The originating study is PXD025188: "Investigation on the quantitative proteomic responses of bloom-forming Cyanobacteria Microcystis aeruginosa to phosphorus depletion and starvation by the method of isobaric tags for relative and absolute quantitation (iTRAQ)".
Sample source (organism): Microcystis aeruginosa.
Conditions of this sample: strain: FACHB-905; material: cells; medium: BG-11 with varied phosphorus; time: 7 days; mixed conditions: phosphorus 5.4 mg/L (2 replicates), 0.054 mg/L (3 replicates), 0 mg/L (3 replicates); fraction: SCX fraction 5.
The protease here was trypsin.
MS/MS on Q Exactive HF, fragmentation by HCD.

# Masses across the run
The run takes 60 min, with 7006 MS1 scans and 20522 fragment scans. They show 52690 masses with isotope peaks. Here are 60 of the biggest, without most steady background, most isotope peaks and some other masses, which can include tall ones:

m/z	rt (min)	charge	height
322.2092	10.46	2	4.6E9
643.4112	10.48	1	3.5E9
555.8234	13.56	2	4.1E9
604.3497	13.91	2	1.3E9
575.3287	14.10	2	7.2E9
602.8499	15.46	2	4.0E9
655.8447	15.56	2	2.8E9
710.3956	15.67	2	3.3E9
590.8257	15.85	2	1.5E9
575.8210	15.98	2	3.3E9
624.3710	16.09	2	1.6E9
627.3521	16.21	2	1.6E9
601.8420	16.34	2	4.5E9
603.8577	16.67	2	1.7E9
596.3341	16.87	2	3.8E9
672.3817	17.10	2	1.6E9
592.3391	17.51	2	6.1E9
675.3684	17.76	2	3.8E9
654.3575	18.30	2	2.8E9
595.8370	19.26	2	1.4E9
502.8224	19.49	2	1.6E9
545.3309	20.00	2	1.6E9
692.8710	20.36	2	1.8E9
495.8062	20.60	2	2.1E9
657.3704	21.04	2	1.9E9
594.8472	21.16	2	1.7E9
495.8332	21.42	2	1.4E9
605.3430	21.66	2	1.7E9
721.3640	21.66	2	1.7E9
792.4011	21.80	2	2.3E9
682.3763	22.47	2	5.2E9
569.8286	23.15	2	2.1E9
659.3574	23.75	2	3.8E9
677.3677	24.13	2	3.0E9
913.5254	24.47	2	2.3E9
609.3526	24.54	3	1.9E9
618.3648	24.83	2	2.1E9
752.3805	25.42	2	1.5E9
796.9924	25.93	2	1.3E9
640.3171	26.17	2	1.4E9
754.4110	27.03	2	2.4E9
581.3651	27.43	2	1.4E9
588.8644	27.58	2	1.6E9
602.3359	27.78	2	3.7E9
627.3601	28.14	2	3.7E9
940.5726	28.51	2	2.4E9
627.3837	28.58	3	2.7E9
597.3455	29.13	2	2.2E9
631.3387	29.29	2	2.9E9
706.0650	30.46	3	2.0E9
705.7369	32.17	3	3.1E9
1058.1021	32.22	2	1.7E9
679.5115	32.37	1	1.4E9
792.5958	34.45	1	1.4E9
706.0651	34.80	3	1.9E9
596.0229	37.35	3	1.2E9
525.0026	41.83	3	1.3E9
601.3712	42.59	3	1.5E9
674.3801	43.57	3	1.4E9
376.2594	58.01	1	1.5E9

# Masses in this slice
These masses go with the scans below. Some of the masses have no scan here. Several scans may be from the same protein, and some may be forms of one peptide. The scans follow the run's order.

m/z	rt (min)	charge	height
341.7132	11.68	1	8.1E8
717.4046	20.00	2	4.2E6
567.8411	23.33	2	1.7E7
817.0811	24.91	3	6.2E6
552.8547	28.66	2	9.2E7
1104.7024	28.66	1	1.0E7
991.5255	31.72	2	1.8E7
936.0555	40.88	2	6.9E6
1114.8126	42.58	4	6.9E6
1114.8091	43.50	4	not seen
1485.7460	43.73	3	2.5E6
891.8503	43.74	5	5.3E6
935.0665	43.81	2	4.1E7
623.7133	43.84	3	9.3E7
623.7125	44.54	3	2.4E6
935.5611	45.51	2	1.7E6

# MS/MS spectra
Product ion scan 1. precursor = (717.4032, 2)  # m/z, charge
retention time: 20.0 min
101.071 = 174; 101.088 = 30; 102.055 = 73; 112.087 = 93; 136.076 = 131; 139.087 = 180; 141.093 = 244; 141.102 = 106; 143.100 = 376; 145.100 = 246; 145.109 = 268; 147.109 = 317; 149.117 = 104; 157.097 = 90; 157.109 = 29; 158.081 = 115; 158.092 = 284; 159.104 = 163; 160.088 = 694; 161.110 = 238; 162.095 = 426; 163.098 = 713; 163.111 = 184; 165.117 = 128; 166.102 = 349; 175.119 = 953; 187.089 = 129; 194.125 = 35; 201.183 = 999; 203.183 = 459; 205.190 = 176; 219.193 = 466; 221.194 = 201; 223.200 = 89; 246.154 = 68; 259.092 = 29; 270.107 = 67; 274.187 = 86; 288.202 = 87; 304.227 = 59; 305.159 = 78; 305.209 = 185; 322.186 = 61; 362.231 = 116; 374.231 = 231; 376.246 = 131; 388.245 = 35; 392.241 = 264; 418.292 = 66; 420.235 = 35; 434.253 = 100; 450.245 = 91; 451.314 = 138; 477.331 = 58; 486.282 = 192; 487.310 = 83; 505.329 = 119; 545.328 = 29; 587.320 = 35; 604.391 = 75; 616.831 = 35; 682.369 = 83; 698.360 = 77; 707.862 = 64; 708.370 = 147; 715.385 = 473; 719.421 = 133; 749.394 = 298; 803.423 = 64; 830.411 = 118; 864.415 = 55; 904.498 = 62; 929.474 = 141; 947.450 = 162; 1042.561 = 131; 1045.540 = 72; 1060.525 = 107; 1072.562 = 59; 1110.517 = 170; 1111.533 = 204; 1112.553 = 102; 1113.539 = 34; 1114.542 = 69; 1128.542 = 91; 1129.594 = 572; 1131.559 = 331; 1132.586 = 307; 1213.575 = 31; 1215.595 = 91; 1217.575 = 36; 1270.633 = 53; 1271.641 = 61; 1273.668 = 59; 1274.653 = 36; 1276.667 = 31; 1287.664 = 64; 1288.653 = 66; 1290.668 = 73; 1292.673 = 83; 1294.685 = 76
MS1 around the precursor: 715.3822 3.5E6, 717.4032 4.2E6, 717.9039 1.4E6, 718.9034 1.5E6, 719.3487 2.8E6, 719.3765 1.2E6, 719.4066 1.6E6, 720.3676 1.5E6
Matched peaks: [(175.119, "y1"), (288.202, "y2"), (587.320, "y5"), (715.385, "y6"), (830.411, "y7"), (929.474, "y8"), (1042.561, "y9"), (392.241, "b1"), (505.329, "b2"), (604.391, "b3"), (719.421, "b4"), (904.498, "b6"), (157.109, "y1-H2O"), (158.092, "y1-NH3"), (698.360, "y6-NH3"), (487.310, "b2-H2O"), (1129.594, "b8-NH3"), (477.331, "a2"), (101.071, "immonium Q"), (112.087, "immonium R-NH3"), (305.209, "tag ion")]
Rank 1: [iTRAQ8plex]-SIVDQGNQLR
Chance of being right: 99%
Source protein: Endonuclease MutS2 (mutS, B0JH18)

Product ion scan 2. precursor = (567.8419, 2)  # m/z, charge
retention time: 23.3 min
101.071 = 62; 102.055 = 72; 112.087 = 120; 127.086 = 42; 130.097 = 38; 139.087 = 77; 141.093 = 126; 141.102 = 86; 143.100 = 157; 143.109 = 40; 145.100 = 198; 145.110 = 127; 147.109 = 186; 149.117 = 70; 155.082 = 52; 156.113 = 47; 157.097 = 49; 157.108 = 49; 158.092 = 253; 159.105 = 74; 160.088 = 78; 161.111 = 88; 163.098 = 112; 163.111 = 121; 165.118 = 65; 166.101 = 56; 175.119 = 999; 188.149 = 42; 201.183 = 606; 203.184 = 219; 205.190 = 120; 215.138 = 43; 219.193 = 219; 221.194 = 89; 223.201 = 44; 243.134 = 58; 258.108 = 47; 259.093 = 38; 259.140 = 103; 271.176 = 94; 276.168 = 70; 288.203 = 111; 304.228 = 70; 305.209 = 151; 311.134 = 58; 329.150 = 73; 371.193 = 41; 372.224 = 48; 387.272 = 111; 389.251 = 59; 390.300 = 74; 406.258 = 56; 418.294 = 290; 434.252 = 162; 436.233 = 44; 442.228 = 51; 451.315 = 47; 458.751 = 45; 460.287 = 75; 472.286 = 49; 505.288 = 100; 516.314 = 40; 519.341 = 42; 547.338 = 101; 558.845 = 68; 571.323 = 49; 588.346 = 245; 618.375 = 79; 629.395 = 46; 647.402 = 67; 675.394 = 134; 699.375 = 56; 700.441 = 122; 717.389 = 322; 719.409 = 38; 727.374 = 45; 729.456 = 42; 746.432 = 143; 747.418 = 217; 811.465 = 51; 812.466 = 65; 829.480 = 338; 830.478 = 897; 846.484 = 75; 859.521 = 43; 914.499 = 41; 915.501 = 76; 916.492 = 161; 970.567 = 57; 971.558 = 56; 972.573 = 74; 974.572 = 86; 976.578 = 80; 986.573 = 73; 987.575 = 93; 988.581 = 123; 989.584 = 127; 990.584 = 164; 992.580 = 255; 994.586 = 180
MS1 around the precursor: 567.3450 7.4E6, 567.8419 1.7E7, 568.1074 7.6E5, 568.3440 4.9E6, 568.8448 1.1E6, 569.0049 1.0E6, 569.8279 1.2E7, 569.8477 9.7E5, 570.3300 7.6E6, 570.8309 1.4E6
Matched peaks: [(175.119, "y1"), (276.168, "y2"), (389.251, "y3"), (460.287, "y4"), (588.346, "y5"), (717.389, "y6"), (418.294, "b1"), (547.338, "b2"), (675.394, "b3"), (746.432, "b4"), (859.521, "b5"), (157.108, "y1-H2O"), (158.092, "y1-NH3"), (259.140, "y2-NH3"), (372.224, "y3-NH3"), (571.323, "y5-NH3"), (699.375, "y6-H2O"), (390.300, "a1"), (519.341, "a2"), (647.402, "a3"), (558.845, "parent-H2O 2+"), (442.228, "internal EQAL"), (101.071, "immonium Q"), (102.055, "immonium E"), (112.087, "immonium R-NH3")]
Rank 1: [iTRAQ8plex]-IEQALTR
Chance of being right: 80%
Other possibilities: [iTRAQ8plex]-IEQAITR, 15%
Mass alone cannot separate the I and L versions.
Source protein: Endonuclease MutS2 (mutS, B0JH18)

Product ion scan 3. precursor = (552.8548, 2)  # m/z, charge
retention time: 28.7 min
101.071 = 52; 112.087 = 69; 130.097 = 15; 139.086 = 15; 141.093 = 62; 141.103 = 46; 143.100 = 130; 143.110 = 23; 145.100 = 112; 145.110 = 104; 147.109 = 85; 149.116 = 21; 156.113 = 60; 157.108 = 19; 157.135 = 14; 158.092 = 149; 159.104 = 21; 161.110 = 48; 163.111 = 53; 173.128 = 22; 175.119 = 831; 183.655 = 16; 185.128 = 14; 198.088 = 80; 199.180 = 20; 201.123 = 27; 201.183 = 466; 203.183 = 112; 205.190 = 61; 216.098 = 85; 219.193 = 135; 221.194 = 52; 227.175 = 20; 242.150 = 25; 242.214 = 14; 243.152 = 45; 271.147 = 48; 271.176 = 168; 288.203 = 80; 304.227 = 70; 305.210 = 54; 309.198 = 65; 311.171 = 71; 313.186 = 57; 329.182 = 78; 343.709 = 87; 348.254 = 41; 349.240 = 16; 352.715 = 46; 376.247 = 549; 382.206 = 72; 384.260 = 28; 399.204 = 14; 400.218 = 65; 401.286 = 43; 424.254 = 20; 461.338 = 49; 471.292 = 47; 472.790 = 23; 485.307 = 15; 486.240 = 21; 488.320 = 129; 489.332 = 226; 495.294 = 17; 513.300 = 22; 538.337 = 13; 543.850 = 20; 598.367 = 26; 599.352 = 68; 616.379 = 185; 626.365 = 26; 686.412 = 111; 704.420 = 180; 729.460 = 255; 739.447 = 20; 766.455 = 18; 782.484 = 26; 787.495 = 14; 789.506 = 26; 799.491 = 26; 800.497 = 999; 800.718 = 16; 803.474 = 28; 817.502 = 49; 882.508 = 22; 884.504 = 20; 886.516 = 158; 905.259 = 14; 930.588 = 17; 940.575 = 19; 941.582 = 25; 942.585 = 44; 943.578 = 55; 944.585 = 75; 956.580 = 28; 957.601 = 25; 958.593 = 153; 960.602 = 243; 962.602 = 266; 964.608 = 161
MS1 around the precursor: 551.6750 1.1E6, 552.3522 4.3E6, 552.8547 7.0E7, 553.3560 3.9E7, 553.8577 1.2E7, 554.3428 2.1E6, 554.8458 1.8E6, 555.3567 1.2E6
Matched peaks: [(175.119, "y1"), (288.203, "y2"), (401.286, "y3"), (488.320, "y4"), (616.379, "y5"), (729.460, "y6"), (376.247, "b1"), (489.332, "b2"), (704.420, "b4"), (817.502, "b5"), (930.588, "b6"), (157.108, "y1-H2O"), (158.092, "y1-NH3"), (271.176, "y2-NH3"), (384.260, "y3-NH3"), (471.292, "y4-NH3"), (598.367, "y5-H2O"), (599.352, "y5-NH3"), (686.412, "b4-H2O"), (799.491, "b5-H2O"), (348.254, "a1"), (461.338, "a2"), (789.506, "a5"), (543.850, "parent-H2O 2+"), (173.128, "internal SL-CO"), (198.088, "internal QS-H2O"), (199.180, "internal LL-CO"), (201.123, "internal SL"), (216.098, "internal QS"), (227.175, "internal LL"), (242.150, "internal IQ"), (311.171, "internal IQS-H2O"), (329.182, "internal IQS"), (101.071, "immonium Q"), (112.087, "immonium R-NH3"), (305.210, "tag ion")]
Rank 1: [iTRAQ8plex]-AIQSLLR
Chance of being right: 99%
Source protein: Gas vesicle protein (gvpN, B0JPL1)

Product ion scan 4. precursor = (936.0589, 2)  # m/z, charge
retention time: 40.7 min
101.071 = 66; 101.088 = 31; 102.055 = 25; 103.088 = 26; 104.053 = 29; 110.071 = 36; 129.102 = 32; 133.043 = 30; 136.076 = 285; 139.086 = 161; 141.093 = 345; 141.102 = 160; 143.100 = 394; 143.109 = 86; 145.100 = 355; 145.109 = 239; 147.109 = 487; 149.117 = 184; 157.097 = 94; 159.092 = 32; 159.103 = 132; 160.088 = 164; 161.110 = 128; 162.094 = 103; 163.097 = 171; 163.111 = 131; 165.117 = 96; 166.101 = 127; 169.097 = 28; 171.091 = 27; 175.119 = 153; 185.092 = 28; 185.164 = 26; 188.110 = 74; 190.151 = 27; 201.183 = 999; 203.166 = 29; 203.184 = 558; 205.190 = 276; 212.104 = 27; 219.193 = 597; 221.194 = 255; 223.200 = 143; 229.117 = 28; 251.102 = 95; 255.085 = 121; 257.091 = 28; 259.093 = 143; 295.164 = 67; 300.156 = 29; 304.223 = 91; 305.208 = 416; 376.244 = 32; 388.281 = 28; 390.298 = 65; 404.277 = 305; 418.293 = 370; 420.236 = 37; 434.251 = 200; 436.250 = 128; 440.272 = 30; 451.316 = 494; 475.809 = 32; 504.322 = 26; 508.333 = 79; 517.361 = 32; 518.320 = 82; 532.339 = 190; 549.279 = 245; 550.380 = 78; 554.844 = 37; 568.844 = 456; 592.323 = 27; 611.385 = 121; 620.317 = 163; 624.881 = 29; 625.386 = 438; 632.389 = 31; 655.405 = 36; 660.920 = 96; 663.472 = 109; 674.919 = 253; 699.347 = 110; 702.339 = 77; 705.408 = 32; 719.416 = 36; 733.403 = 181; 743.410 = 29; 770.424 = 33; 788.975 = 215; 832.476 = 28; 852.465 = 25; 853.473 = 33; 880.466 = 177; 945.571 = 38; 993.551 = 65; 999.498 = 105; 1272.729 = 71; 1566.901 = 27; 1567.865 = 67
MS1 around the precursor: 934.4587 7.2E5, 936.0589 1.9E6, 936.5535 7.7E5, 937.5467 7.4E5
Matched peaks: [(451.316, "y1"), (550.380, "y2"), (663.472, "y3"), (434.251, "b1"), (549.279, "b2"), (620.317, "b3"), (733.403, "b4"), (880.466, "b5"), (993.551, "b6"), (592.323, "a3"), (705.408, "a4"), (102.055, "immonium E"), (305.208, "tag ion")]
Rank 1: [iTRAQ8plex]-EDALFIVN[Deamidated]LVK[iTRAQ8plex] with an M+1 precursor
Chance of being right: 70%
Other possibilities: another sequence or form, 30%
Source protein: Gas vesicle protein (gvpN, B0JPL1), if the peptide is right

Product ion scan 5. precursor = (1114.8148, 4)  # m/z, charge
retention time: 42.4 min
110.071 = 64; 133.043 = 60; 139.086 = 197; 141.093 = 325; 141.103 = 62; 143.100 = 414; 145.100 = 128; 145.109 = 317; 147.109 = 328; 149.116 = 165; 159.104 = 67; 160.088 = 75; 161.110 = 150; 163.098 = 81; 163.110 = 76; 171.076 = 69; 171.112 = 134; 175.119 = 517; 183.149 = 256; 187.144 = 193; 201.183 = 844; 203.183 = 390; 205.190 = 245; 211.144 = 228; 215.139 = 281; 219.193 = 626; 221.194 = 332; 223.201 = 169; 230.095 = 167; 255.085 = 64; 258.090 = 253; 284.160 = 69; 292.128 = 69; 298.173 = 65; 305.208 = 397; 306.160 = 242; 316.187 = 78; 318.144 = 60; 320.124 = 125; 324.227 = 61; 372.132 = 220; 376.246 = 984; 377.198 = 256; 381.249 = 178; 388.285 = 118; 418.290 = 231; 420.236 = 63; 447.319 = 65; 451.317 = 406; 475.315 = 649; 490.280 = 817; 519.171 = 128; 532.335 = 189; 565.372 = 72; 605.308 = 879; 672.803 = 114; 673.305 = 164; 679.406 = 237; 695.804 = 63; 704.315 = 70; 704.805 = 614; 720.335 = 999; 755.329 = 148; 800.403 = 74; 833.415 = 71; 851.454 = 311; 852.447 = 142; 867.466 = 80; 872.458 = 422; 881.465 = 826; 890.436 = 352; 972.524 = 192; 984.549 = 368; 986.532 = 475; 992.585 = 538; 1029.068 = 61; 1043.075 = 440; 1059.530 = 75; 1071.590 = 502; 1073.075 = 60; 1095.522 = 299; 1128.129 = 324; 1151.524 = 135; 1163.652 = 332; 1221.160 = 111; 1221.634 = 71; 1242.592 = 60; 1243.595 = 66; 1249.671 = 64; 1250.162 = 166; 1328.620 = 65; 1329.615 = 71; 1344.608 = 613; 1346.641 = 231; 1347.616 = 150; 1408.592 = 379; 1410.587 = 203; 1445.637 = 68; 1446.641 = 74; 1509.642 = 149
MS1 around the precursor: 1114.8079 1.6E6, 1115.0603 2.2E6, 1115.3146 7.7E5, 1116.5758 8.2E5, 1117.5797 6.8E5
Matched peaks: [(175.119, "y1"), (306.160, "y2"), (377.198, "y3"), (490.280, "y4"), (605.308, "y5"), (720.335, "y6"), (833.415, "y7"), (890.436, "y8"), (1151.524, "y10"), (1408.592, "y12"), (704.805, "y12 2+"), (1509.642, "y13"), (755.329, "y13 2+"), (376.246, "b1"), (475.315, "b2"), (532.335, "b3"), (679.406, "b4"), (851.454, "b6"), (1095.522, "b8"), (1242.592, "b9"), (1329.615, "b10"), (881.465, "b11 2+"), (986.532, "b13 2+"), (1043.075, "b14 2+"), (1071.590, "b15 2+"), (1128.129, "b16 2+"), (1163.652, "b17 2+"), (1344.608, "y12-CH4SO"), (672.803, "y12-CH4SO 2+"), (695.804, "y12-H2O 2+"), (872.458, "b11-H2O 2+"), (447.319, "a2"), (171.112, "internal IG"), (183.149, "internal PI-CO"), (187.144, "internal TI-CO"), (211.144, "internal PI"), (215.139, "internal TI"), (230.095, "internal PC[Carbamidomethyl]-CO"), (258.090, "internal PC[Carbamidomethyl]"), (292.128, "internal GFS"), (298.173, "internal TIT-H2O"), (316.187, "internal TIT"), (320.124, "internal FGD"), (324.227, "internal PII"), (372.132, "internal PC[Carbamidomethyl]N"), (381.249, "internal PIIG"), (519.171, "internal PC[Carbamidomethyl]NM[Oxidation]"), (565.372, "internal PIIGIA"), (133.043, "immonium C(cam)"), (673.305, "y12-CH4SO 2+ isotope"), (1243.595, "b9 isotope")]
Rank 1: [iTRAQ8plex]-AVGFGDEDFSK[iTRAQ8plex]PIIGIANGFSTITPC[Carbamidomethyl]NM[Oxidation]GIN[Deamidated]DLAMR with an M+2 precursor
Chance of being right: 90%
Source protein: Dihydroxy-acid dehydratase (ilvD, B0JJP7)

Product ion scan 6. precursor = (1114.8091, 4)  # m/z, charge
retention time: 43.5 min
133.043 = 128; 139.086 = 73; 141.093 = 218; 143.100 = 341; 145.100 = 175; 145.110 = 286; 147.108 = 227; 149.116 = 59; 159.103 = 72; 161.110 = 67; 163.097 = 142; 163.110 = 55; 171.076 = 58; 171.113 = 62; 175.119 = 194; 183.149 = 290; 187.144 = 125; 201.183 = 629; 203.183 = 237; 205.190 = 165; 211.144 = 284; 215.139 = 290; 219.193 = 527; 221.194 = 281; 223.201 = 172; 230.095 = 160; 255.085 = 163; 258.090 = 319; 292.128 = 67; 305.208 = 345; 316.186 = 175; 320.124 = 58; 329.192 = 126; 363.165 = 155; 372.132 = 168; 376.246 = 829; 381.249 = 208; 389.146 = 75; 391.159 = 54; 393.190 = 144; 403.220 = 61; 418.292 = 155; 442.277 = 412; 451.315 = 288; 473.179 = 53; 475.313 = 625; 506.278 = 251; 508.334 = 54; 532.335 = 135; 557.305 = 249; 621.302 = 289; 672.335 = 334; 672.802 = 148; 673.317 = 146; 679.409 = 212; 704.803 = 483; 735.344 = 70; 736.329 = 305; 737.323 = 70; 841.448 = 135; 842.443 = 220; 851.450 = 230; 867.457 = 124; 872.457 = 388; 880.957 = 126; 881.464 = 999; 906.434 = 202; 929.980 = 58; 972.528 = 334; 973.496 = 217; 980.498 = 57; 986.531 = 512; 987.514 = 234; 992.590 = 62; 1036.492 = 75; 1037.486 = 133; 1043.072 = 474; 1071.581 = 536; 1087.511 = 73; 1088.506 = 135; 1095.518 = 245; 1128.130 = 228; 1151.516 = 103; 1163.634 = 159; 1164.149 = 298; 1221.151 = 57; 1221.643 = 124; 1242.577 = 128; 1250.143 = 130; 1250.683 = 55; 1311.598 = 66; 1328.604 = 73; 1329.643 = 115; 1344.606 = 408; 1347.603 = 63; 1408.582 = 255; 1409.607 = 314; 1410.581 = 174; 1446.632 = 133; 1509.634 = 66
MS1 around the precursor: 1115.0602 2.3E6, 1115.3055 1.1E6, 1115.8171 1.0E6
Matched peaks: [(175.119, "y1"), (393.190, "y3"), (506.278, "y4"), (621.302, "y5"), (736.329, "y6"), (906.434, "y8"), (1037.486, "y9"), (1151.516, "y10"), (1408.582, "y12"), (704.803, "y12 2+"), (1509.634, "y13"), (376.246, "b1"), (475.313, "b2"), (532.335, "b3"), (679.409, "b4"), (851.450, "b6"), (980.498, "b7"), (1095.518, "b8"), (1242.577, "b9"), (1329.643, "b10"), (881.464, "b11 2+"), (929.980, "b12 2+"), (986.531, "b13 2+"), (1043.072, "b14 2+"), (1071.581, "b15 2+"), (1128.130, "b16 2+"), (1163.634, "b17 2+"), (329.192, "y3-CH4SO"), (442.277, "y4-CH4SO"), (557.305, "y5-CH4SO"), (1087.511, "y10-CH4SO"), (1344.606, "y12-CH4SO"), (672.802, "y12-CH4SO 2+"), (1311.598, "b10-H2O"), (872.457, "b11-H2O 2+"), (292.128, "internal GFS"), (316.186, "internal TIT"), (320.124, "internal FGD"), (372.132, "internal PC[Carbamidomethyl]N"), (381.249, "internal PIIG"), (403.220, "internal STIT"), (473.179, "internal TPC[Carbamidomethyl]N"), (133.043, "immonium C(cam)"), (1088.506, "y10-CH4SO isotope")]
Rank 1: [iTRAQ8plex]-AVGFGDEDFSK[iTRAQ8plex]PIIGIANGFSTITPC[Carbamidomethyl]NMGIN[Deamidated]DLAM[Oxidation]R with an M+2 precursor
Chance of being right: 80%
Other possibilities: [iTRAQ8plex]-AVGFGDEDFSK[iTRAQ8plex]PIIGIANGFSTITPC[Carbamidomethyl]N[Deamidated]MGINDLAM[Oxidation]R with an M+2 precursor, 10%
Source protein: Dihydroxy-acid dehydratase (ilvD, B0JJP7)

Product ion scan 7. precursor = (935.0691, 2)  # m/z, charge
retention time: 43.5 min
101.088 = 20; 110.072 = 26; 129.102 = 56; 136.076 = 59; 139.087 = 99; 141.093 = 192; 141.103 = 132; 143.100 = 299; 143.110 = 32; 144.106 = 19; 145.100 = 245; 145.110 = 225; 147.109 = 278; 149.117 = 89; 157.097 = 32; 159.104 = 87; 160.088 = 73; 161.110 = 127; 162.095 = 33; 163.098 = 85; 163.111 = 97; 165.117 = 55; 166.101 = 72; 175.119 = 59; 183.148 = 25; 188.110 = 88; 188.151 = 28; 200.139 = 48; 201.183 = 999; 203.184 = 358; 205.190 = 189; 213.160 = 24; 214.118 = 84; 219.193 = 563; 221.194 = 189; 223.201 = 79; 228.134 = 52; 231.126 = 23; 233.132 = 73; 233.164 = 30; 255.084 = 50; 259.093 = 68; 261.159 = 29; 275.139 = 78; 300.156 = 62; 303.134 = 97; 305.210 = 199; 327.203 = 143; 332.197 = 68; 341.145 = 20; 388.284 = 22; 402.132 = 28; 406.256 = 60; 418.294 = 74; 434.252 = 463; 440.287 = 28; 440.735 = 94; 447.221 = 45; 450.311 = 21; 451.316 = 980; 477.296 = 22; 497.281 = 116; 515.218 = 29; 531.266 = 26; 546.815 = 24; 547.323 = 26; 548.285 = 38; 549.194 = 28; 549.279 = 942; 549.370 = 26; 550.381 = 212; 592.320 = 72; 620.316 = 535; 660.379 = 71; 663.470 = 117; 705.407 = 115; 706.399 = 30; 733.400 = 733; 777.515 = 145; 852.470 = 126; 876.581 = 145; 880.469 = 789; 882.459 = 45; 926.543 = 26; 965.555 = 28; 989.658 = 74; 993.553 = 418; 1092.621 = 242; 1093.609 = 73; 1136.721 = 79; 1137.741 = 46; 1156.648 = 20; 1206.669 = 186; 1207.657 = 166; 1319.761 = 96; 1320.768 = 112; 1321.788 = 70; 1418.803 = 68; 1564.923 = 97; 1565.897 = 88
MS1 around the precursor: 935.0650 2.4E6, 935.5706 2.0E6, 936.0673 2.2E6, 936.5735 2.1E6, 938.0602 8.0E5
Matched peaks: [(451.316, "y1"), (550.381, "y2"), (663.470, "y3"), (777.515, "y4"), (876.581, "y5"), (989.658, "y6"), (1136.721, "y7"), (434.252, "b1"), (549.279, "b2"), (620.316, "b3"), (733.400, "b4"), (880.469, "b5"), (993.553, "b6"), (1092.621, "b7"), (1206.669, "b8"), (1319.761, "b9"), (1418.803, "b10"), (531.266, "b2-H2O"), (406.256, "a1"), (592.320, "a3"), (705.407, "a4"), (852.470, "a5"), (965.555, "a6"), (926.543, "parent-NH3 2+"), (200.139, "internal NL-CO"), (213.160, "internal IV"), (214.118, "internal VN"), (228.134, "internal NL"), (233.164, "internal LF-CO"), (261.159, "internal LF"), (300.156, "internal DAL"), (327.203, "internal IVN"), (332.197, "internal ALF"), (440.287, "internal IVNL"), (447.221, "internal DALF"), (305.210, "tag ion"), (1320.768, "b9 isotope")]
Rank 1: [iTRAQ8plex]-EDALFIVNLVK[iTRAQ8plex]
Chance of being right: 99%
Source protein: Gas vesicle protein (gvpN, B0JPL1)

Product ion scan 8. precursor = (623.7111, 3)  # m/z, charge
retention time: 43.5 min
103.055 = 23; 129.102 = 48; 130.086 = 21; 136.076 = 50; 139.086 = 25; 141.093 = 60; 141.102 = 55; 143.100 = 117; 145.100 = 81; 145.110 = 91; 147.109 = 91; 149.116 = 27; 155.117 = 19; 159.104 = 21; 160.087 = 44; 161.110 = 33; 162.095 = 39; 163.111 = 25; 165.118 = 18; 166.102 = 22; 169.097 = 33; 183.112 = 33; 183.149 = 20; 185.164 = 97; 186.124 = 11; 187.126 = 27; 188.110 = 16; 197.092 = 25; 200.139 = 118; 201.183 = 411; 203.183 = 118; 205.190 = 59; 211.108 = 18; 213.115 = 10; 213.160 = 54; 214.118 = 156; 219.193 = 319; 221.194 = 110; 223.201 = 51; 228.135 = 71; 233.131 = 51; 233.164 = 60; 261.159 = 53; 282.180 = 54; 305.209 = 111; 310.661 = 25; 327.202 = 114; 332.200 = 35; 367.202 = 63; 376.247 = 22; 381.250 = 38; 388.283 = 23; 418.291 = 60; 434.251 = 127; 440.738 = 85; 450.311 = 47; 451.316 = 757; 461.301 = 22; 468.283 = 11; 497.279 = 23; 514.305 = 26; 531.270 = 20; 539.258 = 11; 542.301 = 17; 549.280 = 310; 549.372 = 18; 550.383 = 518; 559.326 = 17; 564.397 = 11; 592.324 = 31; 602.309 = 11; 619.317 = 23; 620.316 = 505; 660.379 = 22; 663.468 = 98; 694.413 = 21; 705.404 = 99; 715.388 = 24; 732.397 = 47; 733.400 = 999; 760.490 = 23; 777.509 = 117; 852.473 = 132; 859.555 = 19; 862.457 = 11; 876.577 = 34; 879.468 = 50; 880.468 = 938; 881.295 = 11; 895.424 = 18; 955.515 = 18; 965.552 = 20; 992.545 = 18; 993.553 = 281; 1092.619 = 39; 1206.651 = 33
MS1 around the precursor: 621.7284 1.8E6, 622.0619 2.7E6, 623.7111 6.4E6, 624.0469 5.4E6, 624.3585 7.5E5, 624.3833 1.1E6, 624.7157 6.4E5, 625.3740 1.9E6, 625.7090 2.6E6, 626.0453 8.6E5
Same neutral mass as scan 7, at another charge and at about the same time. Recurring here: scan 7's b6, b7, b8, y1, y2, y3, y4 and y5.
Matched peaks: [(451.316, "y1"), (550.383, "y2"), (663.468, "y3"), (777.509, "y4"), (876.577, "y5"), (434.251, "b1"), (549.280, "b2"), (620.316, "b3"), (733.400, "b4"), (880.468, "b5"), (993.553, "b6"), (1092.619, "b7"), (1206.651, "b8"), (760.490, "y4-NH3"), (859.555, "y5-NH3"), (531.270, "b2-H2O"), (602.309, "b3-H2O"), (715.388, "b4-H2O"), (862.457, "b5-H2O"), (592.324, "a3"), (705.404, "a4"), (852.473, "a5"), (965.552, "a6"), (185.164, "internal IV-CO"), (186.124, "internal VN-CO"), (200.139, "internal NL-CO"), (213.160, "internal IV"), (214.118, "internal VN"), (228.135, "internal NL"), (233.164, "internal LF-CO"), (261.159, "internal LF"), (327.202, "internal IVN"), (305.209, "tag ion")]
Rank 1: [iTRAQ8plex]-EDALFIVNLVK[iTRAQ8plex]
Chance of being right: 99%
Source protein: Gas vesicle protein (gvpN, B0JPL1)

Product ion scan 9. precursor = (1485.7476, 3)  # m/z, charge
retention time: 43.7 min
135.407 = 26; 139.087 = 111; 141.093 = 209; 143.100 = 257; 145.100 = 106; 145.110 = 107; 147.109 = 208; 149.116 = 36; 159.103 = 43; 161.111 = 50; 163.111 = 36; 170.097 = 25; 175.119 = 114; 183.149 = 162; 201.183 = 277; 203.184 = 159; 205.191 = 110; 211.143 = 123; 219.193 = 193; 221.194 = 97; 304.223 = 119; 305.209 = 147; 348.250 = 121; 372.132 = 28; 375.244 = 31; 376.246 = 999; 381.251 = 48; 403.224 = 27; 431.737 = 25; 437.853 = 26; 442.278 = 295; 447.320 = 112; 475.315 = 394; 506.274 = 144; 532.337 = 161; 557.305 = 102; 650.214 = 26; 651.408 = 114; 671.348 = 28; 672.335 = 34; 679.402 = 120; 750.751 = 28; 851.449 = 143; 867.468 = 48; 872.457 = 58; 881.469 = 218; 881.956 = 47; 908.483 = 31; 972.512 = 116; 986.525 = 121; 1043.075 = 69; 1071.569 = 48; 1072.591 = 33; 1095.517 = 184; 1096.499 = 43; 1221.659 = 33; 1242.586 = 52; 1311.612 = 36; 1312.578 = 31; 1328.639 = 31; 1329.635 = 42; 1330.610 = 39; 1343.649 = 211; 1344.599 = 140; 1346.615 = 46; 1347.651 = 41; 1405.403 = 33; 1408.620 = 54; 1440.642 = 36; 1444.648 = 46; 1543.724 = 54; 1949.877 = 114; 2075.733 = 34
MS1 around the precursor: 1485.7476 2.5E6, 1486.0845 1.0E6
Matched peaks: [(175.119, "y1"), (506.274, "y4"), (376.246, "b1"), (475.315, "b2"), (532.337, "b3"), (679.402, "b4"), (851.449, "b6"), (1095.517, "b8"), (1242.586, "b9"), (1329.635, "b10"), (881.469, "b11 2+"), (986.525, "b13 2+"), (1043.075, "b14 2+"), (1071.569, "b15 2+"), (442.278, "y4-CH4SO"), (1444.648, "y13-CH4SO"), (1311.612, "b10-H2O"), (872.457, "b11-H2O 2+"), (348.250, "a1"), (447.320, "a2"), (651.408, "a4"), (183.149, "internal PI-CO"), (211.143, "internal PI"), (372.132, "internal PC[Carbamidomethyl]N"), (305.209, "tag ion")]
Rank 1: [iTRAQ8plex]-AVGFGDEDFSK[iTRAQ8plex]PIIGIAN[Deamidated]GFSTITPC[Carbamidomethyl]NMGINDLAM[Oxidation]R with an M+1 precursor
Chance of being right: 50%
Other possibilities: [iTRAQ8plex]-AVGFGDEDFSK[iTRAQ8plex]PIIGIANGFSTITPC[Carbamidomethyl]NMGINDLAM[Oxidation]R with an M+2 precursor, 25%; [iTRAQ8plex]-AVGFGDEDFSK[iTRAQ8plex]PIIGIANGFSTITPC[Carbamidomethyl]NMGIN[Deamidated]DLAM[Oxidation]R with an M+1 precursor, 5%; [iTRAQ8plex]-AVGFGDEDFSK[iTRAQ8plex]PIIGIANGFSTITPC[Carbamidomethyl]N[Deamidated]MGINDLAM[Oxidation]R with an M+1 precursor, 5%
The 1 Da shift has two readings: isotope or deamidation.
Source protein: Dihydroxy-acid dehydratase (ilvD, B0JJP7)

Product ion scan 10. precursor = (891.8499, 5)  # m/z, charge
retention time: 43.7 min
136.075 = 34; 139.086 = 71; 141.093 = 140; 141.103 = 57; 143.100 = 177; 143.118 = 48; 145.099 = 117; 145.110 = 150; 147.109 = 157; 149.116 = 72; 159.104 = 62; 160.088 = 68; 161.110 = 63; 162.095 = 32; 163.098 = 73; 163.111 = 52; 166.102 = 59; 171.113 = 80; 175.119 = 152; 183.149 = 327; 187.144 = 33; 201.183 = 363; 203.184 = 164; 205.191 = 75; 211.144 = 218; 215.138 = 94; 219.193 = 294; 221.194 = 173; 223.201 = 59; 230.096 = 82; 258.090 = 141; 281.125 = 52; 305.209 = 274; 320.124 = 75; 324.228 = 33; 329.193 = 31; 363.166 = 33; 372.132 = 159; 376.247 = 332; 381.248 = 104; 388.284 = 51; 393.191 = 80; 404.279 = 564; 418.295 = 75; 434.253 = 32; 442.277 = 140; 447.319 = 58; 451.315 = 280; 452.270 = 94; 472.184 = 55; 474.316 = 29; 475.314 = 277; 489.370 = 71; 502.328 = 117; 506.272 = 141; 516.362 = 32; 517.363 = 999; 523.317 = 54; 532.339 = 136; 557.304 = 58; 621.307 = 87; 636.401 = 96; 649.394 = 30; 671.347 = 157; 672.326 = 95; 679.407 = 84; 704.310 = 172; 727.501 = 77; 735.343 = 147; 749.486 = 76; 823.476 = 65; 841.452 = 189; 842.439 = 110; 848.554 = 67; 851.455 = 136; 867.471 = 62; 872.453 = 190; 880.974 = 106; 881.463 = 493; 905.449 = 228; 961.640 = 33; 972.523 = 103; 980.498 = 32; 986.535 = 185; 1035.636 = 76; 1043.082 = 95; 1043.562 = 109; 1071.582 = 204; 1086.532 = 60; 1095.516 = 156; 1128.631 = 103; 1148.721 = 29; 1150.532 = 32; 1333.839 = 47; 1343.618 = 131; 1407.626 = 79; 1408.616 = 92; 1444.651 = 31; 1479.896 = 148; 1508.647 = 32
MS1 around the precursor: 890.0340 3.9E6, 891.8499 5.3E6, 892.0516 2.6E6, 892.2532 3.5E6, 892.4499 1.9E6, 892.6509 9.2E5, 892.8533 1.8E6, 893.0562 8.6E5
Matched peaks: [(175.119, "y1"), (393.191, "y3"), (506.272, "y4"), (621.307, "y5"), (735.343, "y6"), (905.449, "y8"), (1150.532, "y10"), (1407.626, "y12"), (704.310, "y12 2+"), (1508.647, "y13"), (376.247, "b1"), (475.314, "b2"), (532.339, "b3"), (679.407, "b4"), (851.455, "b6"), (980.498, "b7"), (1095.516, "b8"), (881.463, "b11 2+"), (986.535, "b13 2+"), (1043.082, "b14 2+"), (1071.582, "b15 2+"), (329.193, "y3-CH4SO"), (442.277, "y4-CH4SO"), (557.304, "y5-CH4SO"), (671.347, "y6-CH4SO"), (841.452, "y8-CH4SO"), (1086.532, "y10-CH4SO"), (1343.618, "y12-CH4SO"), (872.453, "b11-H2O 2+"), (447.319, "a2"), (320.124, "internal FGD"), (324.228, "internal PII"), (372.132, "internal PC[Carbamidomethyl]N"), (381.248, "internal PIIG")]
Rank 1: [iTRAQ8plex]-AVGFGDEDFSK[iTRAQ8plex]PIIGIAN[Deamidated]GFSTITPC[Carbamidomethyl]NMGINDLAM[Oxidation]R with an M+1 precursor
Chance of being right: 80%
Other possibilities: [iTRAQ8plex]-AVGFGDEDFSK[iTRAQ8plex]PIIGIANGFSTITPC[Carbamidomethyl]NMGINDLAM[Oxidation]R with an M+2 precursor, 10%
The 1 Da shift has two readings: isotope or deamidation.
Source protein: Dihydroxy-acid dehydratase (ilvD, B0JJP7)

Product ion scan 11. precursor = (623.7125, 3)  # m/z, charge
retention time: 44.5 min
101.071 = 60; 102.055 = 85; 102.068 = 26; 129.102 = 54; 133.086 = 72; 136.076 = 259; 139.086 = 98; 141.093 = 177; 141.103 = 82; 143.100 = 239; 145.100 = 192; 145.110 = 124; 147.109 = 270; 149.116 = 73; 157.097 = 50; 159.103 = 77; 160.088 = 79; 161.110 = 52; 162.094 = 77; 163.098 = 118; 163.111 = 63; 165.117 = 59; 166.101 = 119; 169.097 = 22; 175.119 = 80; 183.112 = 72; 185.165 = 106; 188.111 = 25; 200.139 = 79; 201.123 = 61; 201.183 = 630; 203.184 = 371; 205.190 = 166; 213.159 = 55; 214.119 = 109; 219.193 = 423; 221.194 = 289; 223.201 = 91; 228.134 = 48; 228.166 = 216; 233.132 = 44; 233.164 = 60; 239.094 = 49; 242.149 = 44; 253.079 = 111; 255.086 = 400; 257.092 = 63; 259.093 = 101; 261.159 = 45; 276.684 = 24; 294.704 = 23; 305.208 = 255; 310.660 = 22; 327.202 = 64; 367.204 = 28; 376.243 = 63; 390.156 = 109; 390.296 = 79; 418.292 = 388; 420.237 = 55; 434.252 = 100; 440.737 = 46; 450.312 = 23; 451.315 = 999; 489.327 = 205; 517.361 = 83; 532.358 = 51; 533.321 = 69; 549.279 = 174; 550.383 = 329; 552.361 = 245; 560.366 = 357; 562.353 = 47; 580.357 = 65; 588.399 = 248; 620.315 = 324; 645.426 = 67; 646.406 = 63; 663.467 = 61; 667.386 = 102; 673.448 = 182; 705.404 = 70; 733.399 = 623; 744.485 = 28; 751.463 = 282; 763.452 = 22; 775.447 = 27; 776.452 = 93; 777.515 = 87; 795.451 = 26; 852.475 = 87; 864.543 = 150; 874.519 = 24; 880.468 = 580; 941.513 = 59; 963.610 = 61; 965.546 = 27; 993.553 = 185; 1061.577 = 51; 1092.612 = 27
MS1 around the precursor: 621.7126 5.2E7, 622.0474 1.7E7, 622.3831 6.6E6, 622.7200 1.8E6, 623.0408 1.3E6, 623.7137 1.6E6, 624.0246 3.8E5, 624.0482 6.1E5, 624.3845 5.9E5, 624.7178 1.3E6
The same precursor as scan 8. Recurring here: that scan's b4, b5, b6, b7, y1, y2, y3 and y4.
Matched peaks: [(451.315, "y1"), (550.383, "y2"), (663.467, "y3"), (777.515, "y4"), (434.252, "b1"), (549.279, "b2"), (620.315, "b3"), (733.399, "b4"), (880.468, "b5"), (993.553, "b6"), (1092.612, "b7"), (705.404, "a4"), (852.475, "a5"), (327.202, "internal IVN"), (102.055, "immonium E"), (305.208, "tag ion")]
Rank 1: [iTRAQ8plex]-EDALFIVNLVK[iTRAQ8plex]
Chance of being right: 99%
Source protein: Gas vesicle protein (gvpN, B0JPL1)

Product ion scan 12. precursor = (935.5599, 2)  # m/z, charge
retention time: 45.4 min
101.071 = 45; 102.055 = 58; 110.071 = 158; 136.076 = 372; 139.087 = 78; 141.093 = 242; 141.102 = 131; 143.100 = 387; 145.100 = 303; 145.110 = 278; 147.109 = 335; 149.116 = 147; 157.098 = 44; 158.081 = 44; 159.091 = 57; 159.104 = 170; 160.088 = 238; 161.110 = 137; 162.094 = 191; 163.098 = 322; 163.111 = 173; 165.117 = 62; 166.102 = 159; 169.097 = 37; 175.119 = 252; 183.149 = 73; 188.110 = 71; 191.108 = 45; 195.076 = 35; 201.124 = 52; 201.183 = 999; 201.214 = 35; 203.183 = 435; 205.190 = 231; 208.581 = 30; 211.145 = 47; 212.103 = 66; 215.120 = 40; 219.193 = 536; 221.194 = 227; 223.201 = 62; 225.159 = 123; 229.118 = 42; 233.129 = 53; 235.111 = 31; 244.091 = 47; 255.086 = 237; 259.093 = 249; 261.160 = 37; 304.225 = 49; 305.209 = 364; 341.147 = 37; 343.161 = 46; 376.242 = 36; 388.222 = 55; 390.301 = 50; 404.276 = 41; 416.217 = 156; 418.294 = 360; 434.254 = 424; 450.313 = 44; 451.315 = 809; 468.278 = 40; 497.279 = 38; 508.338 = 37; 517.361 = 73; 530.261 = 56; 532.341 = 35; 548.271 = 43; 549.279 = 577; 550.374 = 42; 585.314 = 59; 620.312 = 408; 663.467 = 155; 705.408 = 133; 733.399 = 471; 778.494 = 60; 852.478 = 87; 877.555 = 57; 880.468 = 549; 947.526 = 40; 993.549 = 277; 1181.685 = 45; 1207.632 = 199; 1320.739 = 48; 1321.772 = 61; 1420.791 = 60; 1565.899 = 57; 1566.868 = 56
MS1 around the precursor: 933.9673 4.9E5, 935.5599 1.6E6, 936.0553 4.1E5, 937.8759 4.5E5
Against scan 7, the neutral mass is about 0.98 Da heavier. The peaks in common include scan 7's b1, b2, b3, b4, b5, b6, y1 and y3. Moved by the same mass: that scan's b8 to 1207.632, b9 to 1320.739, y4 to 778.494, y5 to 877.555.
Matched peaks: [(451.315, "y1"), (663.467, "y3"), (778.494, "y4"), (877.555, "y5"), (434.254, "b1"), (549.279, "b2"), (620.312, "b3"), (733.399, "b4"), (880.468, "b5"), (993.549, "b6"), (1207.632, "b8"), (1320.739, "b9"), (705.408, "a4"), (102.055, "immonium E"), (305.209, "tag ion")]
Rank 1: [iTRAQ8plex]-EDALFIVN[Deamidated]LVK[iTRAQ8plex]
Chance of being right: 99%
Source protein: Gas vesicle protein (gvpN, B0JPL1)

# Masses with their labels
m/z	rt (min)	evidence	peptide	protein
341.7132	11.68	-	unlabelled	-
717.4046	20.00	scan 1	[iTRAQ8plex]-SIVDQGNQLR	mutS
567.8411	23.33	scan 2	[iTRAQ8plex]-IEQALTR (I or L uncertain)	mutS
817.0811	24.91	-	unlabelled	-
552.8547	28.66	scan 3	[iTRAQ8plex]-AIQSLLR	gvpN
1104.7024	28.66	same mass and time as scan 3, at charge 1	[iTRAQ8plex]-AIQSLLR	gvpN
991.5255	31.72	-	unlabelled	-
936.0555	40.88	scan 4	[iTRAQ8plex]-EDALFIVN[Deamidated]LVK[iTRAQ8plex] with an M+1 precursor (uncertain)	gvpN, if the peptide is right
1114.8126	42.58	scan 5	[iTRAQ8plex]-AVGFGDEDFSK[iTRAQ8plex]PIIGIANGFSTITPC[Carbamidomethyl]NM[Oxidation]GIN[Deamidated]DLAMR with an M+2 precursor	ilvD
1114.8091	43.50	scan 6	[iTRAQ8plex]-AVGFGDEDFSK[iTRAQ8plex]PIIGIANGFSTITPC[Carbamidomethyl]NMGIN[Deamidated]DLAM[Oxidation]R with an M+2 precursor (uncertain)	ilvD
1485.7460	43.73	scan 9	[iTRAQ8plex]-AVGFGDEDFSK[iTRAQ8plex]PIIGIAN[Deamidated]GFSTITPC[Carbamidomethyl]NMGINDLAM[Oxidation]R with an M+1 precursor (uncertain)	ilvD
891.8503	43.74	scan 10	[iTRAQ8plex]-AVGFGDEDFSK[iTRAQ8plex]PIIGIAN[Deamidated]GFSTITPC[Carbamidomethyl]NMGINDLAM[Oxidation]R with an M+1 precursor (uncertain)	ilvD
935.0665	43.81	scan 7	[iTRAQ8plex]-EDALFIVNLVK[iTRAQ8plex]	gvpN
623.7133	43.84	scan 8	[iTRAQ8plex]-EDALFIVNLVK[iTRAQ8plex]	gvpN
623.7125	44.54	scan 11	[iTRAQ8plex]-EDALFIVNLVK[iTRAQ8plex]	gvpN
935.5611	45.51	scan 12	[iTRAQ8plex]-EDALFIVN[Deamidated]LVK[iTRAQ8plex]	gvpN

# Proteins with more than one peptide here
- Scans 1 and 2: 2 peptides of Endonuclease MutS2 (mutS, B0JH18). These scans cover residues 225-234 and 730-736 of its 789 residues.
- Scans 3, 7, 8, 11 and 12: 2 peptides of Gas vesicle protein (gvpN, B0JPL1). These scans cover residues 222-232 and 332-338 of its 346 residues. Scan 4 may belong here too.